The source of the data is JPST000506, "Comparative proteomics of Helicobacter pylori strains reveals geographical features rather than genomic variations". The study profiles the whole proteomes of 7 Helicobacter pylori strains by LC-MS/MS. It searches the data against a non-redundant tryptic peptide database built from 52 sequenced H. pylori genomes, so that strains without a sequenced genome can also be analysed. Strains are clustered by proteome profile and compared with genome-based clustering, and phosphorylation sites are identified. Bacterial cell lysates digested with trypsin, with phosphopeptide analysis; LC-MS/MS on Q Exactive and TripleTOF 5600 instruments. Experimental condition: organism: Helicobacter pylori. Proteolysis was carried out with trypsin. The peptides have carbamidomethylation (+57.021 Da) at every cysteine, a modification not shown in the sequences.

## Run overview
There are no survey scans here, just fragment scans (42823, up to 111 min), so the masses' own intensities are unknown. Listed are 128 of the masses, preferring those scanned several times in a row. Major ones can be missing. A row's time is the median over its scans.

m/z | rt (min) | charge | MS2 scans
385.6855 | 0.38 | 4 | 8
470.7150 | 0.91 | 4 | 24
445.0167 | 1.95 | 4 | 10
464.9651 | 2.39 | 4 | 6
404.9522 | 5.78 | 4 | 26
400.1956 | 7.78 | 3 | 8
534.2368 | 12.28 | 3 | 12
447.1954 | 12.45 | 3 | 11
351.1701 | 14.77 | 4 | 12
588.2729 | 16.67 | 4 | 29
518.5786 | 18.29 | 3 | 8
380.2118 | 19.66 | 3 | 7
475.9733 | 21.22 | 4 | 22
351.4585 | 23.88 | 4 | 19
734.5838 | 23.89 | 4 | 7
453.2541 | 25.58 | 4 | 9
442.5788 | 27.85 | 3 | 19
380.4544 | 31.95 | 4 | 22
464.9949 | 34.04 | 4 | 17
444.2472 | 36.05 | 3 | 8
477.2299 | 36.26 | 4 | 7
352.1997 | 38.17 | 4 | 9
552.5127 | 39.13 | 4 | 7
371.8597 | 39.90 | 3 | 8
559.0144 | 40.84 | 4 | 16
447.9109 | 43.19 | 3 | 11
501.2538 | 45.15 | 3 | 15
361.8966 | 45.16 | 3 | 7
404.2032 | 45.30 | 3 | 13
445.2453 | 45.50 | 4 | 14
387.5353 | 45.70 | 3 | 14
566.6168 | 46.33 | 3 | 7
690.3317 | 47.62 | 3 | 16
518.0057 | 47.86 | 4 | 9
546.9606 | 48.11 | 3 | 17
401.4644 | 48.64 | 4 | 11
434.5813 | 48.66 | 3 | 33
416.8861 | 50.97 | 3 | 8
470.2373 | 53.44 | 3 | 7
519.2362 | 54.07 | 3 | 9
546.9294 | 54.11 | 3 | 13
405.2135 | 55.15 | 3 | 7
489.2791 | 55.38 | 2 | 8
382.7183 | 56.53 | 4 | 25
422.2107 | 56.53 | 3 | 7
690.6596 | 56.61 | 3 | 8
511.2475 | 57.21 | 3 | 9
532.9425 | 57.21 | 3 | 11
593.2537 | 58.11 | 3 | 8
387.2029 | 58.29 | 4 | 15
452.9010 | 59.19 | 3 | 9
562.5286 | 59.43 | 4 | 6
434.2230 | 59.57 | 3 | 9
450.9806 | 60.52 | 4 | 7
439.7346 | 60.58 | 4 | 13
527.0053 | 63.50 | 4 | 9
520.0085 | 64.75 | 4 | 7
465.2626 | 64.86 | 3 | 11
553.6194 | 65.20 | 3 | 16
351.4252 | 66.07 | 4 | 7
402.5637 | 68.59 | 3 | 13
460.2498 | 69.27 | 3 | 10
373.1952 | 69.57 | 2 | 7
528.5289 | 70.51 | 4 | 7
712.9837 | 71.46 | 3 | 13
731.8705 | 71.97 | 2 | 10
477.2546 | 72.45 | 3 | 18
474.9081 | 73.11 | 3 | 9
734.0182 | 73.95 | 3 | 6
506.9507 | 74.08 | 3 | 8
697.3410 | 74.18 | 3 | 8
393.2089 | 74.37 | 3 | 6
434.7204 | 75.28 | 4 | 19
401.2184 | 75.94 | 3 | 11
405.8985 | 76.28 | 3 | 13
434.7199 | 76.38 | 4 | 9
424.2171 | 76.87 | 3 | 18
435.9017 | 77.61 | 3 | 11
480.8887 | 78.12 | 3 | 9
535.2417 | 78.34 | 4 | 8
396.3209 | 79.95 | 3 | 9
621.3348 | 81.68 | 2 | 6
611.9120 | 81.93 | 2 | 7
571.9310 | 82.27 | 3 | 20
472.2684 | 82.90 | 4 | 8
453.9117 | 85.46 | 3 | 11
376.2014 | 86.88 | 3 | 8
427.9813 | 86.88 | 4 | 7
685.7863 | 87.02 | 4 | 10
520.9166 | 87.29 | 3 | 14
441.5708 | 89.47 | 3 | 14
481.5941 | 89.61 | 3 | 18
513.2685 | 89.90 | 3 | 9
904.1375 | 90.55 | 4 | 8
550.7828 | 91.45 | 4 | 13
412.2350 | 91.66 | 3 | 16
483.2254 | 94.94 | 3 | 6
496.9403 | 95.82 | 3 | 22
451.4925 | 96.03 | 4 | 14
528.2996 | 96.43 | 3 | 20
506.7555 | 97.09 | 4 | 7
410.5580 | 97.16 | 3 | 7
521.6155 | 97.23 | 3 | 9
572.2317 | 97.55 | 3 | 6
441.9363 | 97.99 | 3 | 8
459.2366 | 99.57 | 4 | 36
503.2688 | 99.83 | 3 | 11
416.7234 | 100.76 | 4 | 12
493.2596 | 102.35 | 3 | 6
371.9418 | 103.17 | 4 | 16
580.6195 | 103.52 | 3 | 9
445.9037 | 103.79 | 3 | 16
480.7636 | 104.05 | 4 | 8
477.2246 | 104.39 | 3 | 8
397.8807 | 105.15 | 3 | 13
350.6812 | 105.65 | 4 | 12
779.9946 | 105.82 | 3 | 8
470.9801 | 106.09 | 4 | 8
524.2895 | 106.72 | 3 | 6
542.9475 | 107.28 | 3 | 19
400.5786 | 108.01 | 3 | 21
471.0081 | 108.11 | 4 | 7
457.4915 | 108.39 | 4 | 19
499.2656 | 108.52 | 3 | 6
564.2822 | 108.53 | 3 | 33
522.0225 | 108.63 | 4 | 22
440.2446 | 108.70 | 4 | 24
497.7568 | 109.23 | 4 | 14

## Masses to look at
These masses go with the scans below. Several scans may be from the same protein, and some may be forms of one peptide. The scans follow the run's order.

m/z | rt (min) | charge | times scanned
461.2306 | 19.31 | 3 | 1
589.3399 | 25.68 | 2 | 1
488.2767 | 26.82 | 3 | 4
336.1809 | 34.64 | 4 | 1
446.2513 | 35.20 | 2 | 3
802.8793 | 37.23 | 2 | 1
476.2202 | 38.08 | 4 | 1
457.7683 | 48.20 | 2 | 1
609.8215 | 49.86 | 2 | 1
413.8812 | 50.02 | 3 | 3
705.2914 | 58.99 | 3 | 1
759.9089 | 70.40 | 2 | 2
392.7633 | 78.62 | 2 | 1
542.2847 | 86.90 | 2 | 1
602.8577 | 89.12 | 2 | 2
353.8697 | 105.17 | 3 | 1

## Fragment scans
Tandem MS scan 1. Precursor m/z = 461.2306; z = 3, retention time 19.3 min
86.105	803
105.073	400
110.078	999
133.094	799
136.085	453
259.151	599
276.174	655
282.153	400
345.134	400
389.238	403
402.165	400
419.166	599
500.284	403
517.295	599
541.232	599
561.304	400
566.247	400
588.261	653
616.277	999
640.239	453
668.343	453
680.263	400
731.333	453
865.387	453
Hits:
  M(ox)RDFNNAQITR (0.99)
What each peak is: {"y4(2+)": 259.151, "y2": 276.174, "y3": 389.238, "b3": 419.166, "y4-NH3": 500.284, "y4": 517.295, "b4": 566.247, "b5-CH4SO": 616.277, "b5": 680.263, "b7": 865.387}

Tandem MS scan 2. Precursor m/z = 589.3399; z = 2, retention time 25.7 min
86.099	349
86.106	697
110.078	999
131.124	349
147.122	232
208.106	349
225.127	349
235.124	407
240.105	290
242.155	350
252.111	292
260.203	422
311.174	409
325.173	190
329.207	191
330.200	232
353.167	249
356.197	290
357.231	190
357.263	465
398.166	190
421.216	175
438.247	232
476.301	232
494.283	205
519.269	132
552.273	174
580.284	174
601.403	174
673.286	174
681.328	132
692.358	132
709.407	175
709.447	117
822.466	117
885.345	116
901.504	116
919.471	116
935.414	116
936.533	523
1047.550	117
Hits:
  LQNITNHPLK (0.99)
What each peak is: {"L/I immonium": 86.099, "b2-NH3": 225.127, "b2": 242.155, "y2": 260.203, "int. TNH": 353.167, "b3": 356.197, "y3": 357.263, "y4-H2O": 476.301, "y6-NH3": 692.358, "y6": 709.407, "y7": 822.466, "y8-NH3": 919.471, "y8": 936.533, "y9-NH3": 1047.550}

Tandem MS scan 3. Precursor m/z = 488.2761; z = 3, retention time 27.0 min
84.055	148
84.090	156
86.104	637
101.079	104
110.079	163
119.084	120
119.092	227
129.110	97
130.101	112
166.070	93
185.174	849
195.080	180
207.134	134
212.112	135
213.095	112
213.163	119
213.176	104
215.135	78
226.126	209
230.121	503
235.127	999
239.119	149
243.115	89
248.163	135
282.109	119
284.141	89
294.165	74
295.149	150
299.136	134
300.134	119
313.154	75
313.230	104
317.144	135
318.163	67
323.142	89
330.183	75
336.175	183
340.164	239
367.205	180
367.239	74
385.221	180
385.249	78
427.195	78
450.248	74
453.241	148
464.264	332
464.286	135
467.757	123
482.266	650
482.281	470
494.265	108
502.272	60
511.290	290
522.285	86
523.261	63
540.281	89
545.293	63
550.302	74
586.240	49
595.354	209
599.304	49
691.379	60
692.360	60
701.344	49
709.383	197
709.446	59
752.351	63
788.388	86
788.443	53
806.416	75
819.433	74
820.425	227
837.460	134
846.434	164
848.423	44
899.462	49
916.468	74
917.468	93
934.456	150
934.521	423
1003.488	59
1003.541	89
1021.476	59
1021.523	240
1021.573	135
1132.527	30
Hits:
  VITQSPQNLPHTK (0.99)
What each peak is: {"b2": 213.163, "y2": 248.163, "int. TQS-H2O": 299.136, "int. QSP": 313.154, "int. TQS": 317.144, "int. PQN": 340.164, "y3-H2O": 367.205, "y3": 385.221, "int. SPQN": 427.195, "int. PQNL": 453.241, "y4-H2O": 464.264, "y8(2+)": 467.757, "y4": 482.266, "y9-H2O(2+)": 502.272, "y9(2+)": 511.290, "int. PQNLP": 550.302, "y5": 595.354, "b11-H2O(2+)": 599.304, "y6-H2O": 691.379, "y6-NH3": 692.360, "y6": 709.383, "y7-H2O": 819.433, "y7-NH3": 820.425, "y7": 837.460, "y8-H2O": 916.468, "y8-NH3": 917.468, "y8": 934.521, "y9-H2O": 1003.541, "y9": 1021.523}

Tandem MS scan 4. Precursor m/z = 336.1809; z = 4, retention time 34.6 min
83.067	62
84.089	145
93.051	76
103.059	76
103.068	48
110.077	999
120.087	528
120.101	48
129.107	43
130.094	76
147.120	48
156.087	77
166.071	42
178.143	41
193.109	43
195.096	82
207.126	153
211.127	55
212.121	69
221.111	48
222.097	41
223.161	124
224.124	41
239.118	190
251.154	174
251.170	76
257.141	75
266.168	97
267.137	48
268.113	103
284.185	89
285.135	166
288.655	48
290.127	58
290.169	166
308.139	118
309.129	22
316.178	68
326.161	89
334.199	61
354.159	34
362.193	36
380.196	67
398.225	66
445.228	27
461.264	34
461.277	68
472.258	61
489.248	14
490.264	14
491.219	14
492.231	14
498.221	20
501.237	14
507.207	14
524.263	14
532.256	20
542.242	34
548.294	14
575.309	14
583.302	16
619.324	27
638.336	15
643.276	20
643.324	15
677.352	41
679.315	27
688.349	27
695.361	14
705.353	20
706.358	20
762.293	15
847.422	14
Hits:
  FHLTHSFSTHK (0.90)
What each peak is: {"y1": 147.120, "y3(2+)": 193.109, "a2": 257.141, "y2-H2O": 266.168, "y2-NH3": 267.137, "y2": 284.185, "b2": 285.135, "b6(2+)": 362.193, "b3-H2O": 380.196, "b3": 398.225, "y4": 472.258, "y5": 619.324, "y6-H2O": 688.349, "b6-H2O": 705.353, "y6": 706.358}

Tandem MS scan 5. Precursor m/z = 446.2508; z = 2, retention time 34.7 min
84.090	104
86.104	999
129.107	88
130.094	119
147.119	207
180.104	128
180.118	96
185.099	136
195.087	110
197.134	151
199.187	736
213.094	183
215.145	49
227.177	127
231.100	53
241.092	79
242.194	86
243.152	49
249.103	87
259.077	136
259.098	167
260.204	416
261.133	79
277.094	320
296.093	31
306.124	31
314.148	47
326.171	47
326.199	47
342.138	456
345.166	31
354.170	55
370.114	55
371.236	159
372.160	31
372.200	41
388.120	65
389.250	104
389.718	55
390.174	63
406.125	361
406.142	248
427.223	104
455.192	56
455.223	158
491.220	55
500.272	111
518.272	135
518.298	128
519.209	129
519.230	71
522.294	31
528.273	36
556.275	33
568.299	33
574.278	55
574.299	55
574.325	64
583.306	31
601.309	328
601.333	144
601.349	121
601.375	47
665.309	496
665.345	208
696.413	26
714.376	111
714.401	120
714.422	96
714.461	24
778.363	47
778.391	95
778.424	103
Hits:
  LIM(ox)EEIK (0.99)
What each peak is: {"y1-H2O": 129.107, "y1": 147.119, "a2": 199.187, "b2": 227.177, "y2-H2O": 242.194, "y2": 260.204, "y3-H2O": 371.236, "int. IM(ox)E-H2O": 372.160, "y3-NH3": 372.200, "y3": 389.250, "y6(2+)": 389.718, "int. IM(ox)E": 390.174, "y4-H2O": 500.272, "y4": 518.272, "b5-CH4SO": 568.299, "y5-CH4SO": 601.333, "y5": 665.309, "y6-CH4SO": 714.422, "y6": 778.391}

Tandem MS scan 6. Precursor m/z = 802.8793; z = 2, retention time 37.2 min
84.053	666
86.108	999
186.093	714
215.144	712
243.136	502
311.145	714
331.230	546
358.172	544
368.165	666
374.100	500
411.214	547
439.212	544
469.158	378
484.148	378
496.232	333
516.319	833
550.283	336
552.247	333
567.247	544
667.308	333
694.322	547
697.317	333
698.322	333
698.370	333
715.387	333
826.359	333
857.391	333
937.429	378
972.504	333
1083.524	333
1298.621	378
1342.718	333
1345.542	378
Hits:
  LEDM(ox)QEQAQANALK (0.99)
What each peak is: {"a2": 215.144, "b2": 243.136, "y3": 331.230, "b3": 358.172, "y5": 516.319, "y7-NH3": 698.370, "y7": 715.387, "b7-CH4SO": 826.359, "y9": 972.504, "y10-NH3": 1083.524, "y12-CH4SO": 1298.621, "b12": 1345.542}

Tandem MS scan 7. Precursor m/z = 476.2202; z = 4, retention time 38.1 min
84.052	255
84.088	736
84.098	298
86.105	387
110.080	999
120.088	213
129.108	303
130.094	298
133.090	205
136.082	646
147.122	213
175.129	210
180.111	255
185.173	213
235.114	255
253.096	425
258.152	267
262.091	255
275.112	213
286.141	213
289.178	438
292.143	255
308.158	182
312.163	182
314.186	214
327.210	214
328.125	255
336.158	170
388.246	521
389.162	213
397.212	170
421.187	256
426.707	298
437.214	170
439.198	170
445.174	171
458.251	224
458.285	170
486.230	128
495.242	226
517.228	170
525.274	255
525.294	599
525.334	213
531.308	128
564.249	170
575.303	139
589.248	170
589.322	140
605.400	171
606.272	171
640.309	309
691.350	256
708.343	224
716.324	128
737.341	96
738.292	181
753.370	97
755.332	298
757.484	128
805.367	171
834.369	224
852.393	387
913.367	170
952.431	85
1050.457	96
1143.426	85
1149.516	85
Hits:
  KGEYQFCHPN(deam)DHVNR (0.98)
What each peak is: {"y5-NH3(2+)": 312.163, "y3": 388.246, "y7(2+)": 426.707, "int. YQF": 439.198, "int. FCH": 445.174, "y8-H2O(2+)": 486.230, "y8(2+)": 495.242, "b8-NH3(2+)": 517.228, "y4": 525.294, "int. PN(deam)DHV": 564.249, "b5-NH3": 589.248, "b5": 606.272, "y5": 640.309, "y6-H2O": 737.341, "y6-NH3": 738.292, "b6": 753.370, "y6": 755.332, "y7-H2O": 834.369, "y7": 852.393, "b7": 913.367, "b8": 1050.457, "y9": 1149.516}

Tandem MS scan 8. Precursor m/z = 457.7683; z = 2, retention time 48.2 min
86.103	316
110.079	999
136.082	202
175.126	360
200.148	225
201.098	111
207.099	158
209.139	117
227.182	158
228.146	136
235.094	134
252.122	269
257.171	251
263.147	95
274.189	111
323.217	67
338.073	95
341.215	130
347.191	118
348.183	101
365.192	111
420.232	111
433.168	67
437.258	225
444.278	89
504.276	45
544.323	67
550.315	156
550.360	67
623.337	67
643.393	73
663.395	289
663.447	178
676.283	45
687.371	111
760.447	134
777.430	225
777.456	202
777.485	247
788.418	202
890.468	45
Hits:
  HNILYVR (0.99)
What each peak is: {"y2-NH3": 257.171, "y2": 274.189, "int. NIL": 341.215, "b3-H2O": 347.191, "b3": 365.192, "y3-NH3": 420.232, "y3": 437.258, "int. NILY": 504.276, "y4": 550.315, "b5-H2O": 623.337, "y5": 663.395, "y6-NH3": 760.447, "y6": 777.456}

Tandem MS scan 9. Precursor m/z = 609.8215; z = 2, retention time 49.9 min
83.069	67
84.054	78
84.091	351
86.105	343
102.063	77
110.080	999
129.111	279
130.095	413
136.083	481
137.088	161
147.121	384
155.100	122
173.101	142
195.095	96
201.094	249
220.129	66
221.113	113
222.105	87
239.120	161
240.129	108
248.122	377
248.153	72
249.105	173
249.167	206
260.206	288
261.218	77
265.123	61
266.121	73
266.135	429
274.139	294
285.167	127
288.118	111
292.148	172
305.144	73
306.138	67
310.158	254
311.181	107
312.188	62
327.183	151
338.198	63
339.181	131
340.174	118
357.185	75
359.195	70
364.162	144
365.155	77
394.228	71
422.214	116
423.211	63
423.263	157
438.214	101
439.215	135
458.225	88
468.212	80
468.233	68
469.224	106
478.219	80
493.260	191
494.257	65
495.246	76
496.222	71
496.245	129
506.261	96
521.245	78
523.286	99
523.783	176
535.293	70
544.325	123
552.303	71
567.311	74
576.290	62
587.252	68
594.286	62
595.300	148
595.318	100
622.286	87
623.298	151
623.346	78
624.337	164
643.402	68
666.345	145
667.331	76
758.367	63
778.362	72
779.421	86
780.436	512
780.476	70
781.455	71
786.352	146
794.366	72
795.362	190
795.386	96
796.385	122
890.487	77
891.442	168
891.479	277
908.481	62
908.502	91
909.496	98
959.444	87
Hits:
  KTGHGNSNLYK (0.90)
What each peak is: {"y3": 423.263, "y8-NH3(2+)": 458.225, "y9(2+)": 495.246, "a6": 567.311, "b6": 595.300, "y5": 624.337, "b8-H2O": 778.362, "b8": 796.385, "b9-H2O": 891.442}

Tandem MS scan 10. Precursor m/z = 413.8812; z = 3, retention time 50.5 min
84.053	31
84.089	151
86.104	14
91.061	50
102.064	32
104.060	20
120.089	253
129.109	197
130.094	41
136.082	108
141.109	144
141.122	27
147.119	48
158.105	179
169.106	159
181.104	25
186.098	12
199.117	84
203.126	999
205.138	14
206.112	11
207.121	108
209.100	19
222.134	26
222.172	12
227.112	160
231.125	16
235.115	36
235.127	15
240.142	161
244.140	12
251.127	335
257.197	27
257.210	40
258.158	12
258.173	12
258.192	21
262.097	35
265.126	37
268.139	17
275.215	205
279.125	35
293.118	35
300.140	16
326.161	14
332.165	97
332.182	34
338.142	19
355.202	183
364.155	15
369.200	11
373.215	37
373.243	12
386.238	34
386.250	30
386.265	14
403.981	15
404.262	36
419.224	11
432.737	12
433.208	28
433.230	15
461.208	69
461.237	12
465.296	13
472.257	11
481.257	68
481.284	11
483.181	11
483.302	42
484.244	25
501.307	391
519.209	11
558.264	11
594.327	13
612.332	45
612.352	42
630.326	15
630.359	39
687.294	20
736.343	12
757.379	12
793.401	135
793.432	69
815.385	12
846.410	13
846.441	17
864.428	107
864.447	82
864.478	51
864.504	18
Hits:
  FMPAYEPEKK (0.99)
What each peak is: {"y1-NH3": 130.094, "y1": 147.119, "a2": 251.127, "y2-NH3": 258.173, "y2": 275.215, "b2": 279.125, "int. MPA": 300.140, "int. PAY": 332.165, "int. PEK": 355.202, "int. AYE": 364.155, "y3-H2O": 386.238, "y3": 404.262, "y7(2+)": 432.737, "int. PAYE": 461.208, "y8-H2O(2+)": 472.257, "y8(2+)": 481.257, "y4-H2O": 483.302, "int. EPEK": 484.244, "y4": 501.307, "int. PAYEP": 558.264, "y5-H2O": 612.332, "y5": 630.359, "y6": 793.401, "y7-H2O": 846.441, "y7": 864.447}

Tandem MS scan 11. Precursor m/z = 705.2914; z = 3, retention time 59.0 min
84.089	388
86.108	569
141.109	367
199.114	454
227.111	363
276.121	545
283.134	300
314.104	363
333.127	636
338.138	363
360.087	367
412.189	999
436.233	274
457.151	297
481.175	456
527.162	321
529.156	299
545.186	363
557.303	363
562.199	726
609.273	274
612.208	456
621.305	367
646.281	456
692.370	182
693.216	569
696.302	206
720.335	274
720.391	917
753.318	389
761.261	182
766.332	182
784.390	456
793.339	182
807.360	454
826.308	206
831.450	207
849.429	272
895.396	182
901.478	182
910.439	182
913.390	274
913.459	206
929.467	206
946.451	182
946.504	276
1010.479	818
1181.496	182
Hits:
  DNM(ox)QGMPANEPEYGQAM(ox)AK (0.85)
What each peak is: {"int. M(ox)QG": 333.127, "b3-NH3": 360.087, "int. PANE": 412.189, "y4": 436.233, "b5-NH3": 545.186, "y6-CH4SO": 557.303, "b5": 562.199, "y6": 621.305, "int. PEYGQA": 646.281, "b6": 693.216, "y7": 784.390, "y8-CH4SO": 849.429, "y8-H2O": 895.396, "y8": 913.390, "y9": 1010.479}

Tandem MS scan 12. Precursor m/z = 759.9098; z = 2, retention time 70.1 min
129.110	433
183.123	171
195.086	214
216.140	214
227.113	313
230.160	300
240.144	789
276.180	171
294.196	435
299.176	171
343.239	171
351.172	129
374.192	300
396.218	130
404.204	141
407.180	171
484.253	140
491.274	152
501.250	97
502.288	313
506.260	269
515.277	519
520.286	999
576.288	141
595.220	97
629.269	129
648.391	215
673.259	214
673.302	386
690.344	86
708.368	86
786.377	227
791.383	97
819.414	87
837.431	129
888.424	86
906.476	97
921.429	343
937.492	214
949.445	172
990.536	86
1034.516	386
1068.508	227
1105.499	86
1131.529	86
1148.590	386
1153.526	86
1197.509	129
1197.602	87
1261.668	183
Hits:
  ASVINPTTSKPEFK (0.90)
What each peak is: {"b3-H2O": 240.144, "b10-H2O(2+)": 491.274, "int. PTTSK": 515.277, "y4": 520.286, "y5": 648.391, "y7-NH3": 819.414, "y8": 937.492, "y9": 1034.516, "y10-NH3": 1131.529, "y10": 1148.590, "y11": 1261.668}

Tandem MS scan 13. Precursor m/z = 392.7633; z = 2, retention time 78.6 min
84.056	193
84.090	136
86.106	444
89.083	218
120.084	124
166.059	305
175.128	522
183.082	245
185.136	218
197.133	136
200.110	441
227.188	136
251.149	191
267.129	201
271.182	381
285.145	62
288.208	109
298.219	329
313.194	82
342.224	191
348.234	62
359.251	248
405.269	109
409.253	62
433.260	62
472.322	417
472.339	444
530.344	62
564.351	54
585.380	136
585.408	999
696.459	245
Hits:
  AQILAIR (0.99)
What each peak is: {"y1": 175.128, "b2-NH3": 183.082, "int. LA": 185.136, "b2": 200.110, "y2-NH3": 271.182, "y2": 288.208, "int. ILA": 298.219, "b3": 313.194, "y3-NH3": 342.224, "y3": 359.251, "b4-NH3": 409.253, "y4": 472.322, "y5": 585.408, "y6-NH3": 696.459}

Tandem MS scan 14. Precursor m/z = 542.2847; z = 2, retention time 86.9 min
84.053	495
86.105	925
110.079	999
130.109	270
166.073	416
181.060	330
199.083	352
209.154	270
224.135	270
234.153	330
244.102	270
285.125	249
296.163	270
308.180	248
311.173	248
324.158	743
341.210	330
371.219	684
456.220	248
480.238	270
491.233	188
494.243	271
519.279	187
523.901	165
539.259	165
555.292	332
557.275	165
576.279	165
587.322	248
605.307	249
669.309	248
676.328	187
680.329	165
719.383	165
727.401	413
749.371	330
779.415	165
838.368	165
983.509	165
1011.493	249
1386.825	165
Hits:
  ENLGLWHSK (0.80)
What each peak is: {"y2": 234.153, "b2": 244.102, "y4-H2O": 539.259, "y4": 557.275, "y6": 727.401}

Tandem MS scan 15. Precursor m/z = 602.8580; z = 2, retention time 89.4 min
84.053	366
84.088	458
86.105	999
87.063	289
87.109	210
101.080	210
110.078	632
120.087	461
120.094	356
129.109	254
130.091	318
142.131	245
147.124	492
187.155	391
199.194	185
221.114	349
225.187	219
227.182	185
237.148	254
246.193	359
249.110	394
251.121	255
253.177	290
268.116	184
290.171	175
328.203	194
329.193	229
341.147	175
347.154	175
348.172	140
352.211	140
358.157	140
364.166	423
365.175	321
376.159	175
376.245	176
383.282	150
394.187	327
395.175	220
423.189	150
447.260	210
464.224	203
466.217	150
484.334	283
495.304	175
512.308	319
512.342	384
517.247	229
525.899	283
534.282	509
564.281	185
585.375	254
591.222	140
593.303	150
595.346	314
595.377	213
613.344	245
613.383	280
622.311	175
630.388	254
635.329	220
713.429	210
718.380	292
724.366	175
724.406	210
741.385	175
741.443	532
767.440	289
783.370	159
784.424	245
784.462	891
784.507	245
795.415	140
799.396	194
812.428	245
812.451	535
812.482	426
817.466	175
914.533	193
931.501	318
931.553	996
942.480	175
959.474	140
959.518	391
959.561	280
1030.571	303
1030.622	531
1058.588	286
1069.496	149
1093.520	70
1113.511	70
Hits:
  RLIETQAFVK (0.99)
What each peak is: {"a1": 129.109, "y1-NH3": 130.091, "b3": 383.282, "y4-NH3": 447.260, "b4-NH3": 495.304, "b4": 512.308, "b5-H2O": 595.346, "b5": 613.383, "a6": 713.429, "b6-NH3": 724.406, "b6": 741.443, "a7": 784.462, "b7-NH3": 795.415, "b7": 812.451, "b8-NH3": 942.480, "b8": 959.518, "y9-H2O": 1030.571, "b9": 1058.588}

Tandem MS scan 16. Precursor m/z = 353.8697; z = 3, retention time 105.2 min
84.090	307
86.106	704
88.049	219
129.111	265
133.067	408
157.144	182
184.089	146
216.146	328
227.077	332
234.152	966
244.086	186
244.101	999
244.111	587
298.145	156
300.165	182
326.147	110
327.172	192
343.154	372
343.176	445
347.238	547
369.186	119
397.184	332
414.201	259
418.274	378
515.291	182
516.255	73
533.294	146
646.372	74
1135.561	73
Hits:
  DQVALDALSK (0.99)
What each peak is: {"y2": 234.152, "b2": 244.086, "b3-NH3": 326.147, "b3": 343.154, "y3": 347.238, "b4-NH3": 397.184, "b4": 414.201, "y4": 418.274, "y5-H2O": 515.291, "y5-NH3": 516.255, "y5": 533.294, "y6": 646.372}

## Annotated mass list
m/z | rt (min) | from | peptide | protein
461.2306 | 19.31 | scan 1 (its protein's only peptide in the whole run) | M(ox)RDFNNAQITR | recN (rests on one peptide)
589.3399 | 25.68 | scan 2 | LQNITNHPLK | Outer membrane protein (A0ABD7CDV8)
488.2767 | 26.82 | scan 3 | VITQSPQNLPHTK | leuS
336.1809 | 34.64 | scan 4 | FHLTHSFSTHK | Menaquinone biosynthesis decarboxylase (A0A438ZGZ7) (or a close relative)
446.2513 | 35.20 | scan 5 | LIM(ox)EEIK | Chemotaxis protein (A0A1Q9JC32)
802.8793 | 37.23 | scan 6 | LEDM(ox)QEQAQANALK | Sodium:calcium antiporter (A0AB36S3F7)
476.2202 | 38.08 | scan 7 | KGEYQFCHPN(deam)DHVNR | aspA
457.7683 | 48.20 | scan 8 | HNILYVR | Uncharacterized protein (A0AAE7ASW7)
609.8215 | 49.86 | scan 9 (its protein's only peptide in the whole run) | KTGHGNSNLYK | mrdA (rests on one peptide)
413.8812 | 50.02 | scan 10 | FMPAYEPEKK | frdA
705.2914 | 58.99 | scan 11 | DNM(ox)QGMPANEPEYGQAM(ox)AK | a variant or close relative of frdA
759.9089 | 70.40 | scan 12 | ASVINPTTSKPEFK | a variant or close relative of leuS
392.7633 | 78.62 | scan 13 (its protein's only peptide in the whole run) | AQILAIR | hydroxymethylpyrimidine kinase (A0A238GVG5) (rests on one peptide)
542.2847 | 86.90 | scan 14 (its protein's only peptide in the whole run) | ENLGLWHSK (uncertain) | priA, if the peptide is right (rests on one peptide)
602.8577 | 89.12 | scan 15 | RLIETQAFVK | a variant or close relative of Chemotaxis protein (A0A1Q9JC32)
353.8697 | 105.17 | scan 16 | DQVALDALSK | a variant or close relative of pqqE

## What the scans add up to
- Scans 3 and 12: 2 peptides of Leucine--tRNA ligase (leuS, P56457) or of its close relatives.
- Scans 5 and 15: 2 peptides of Chemotaxis protein (BIZ48_07275, A0A1Q9JC32) or of its close relatives.
- Scans 10 and 11: 2 peptides of Fumarate reductase flavoprotein subunit (frdA, O06913) or of its close relatives.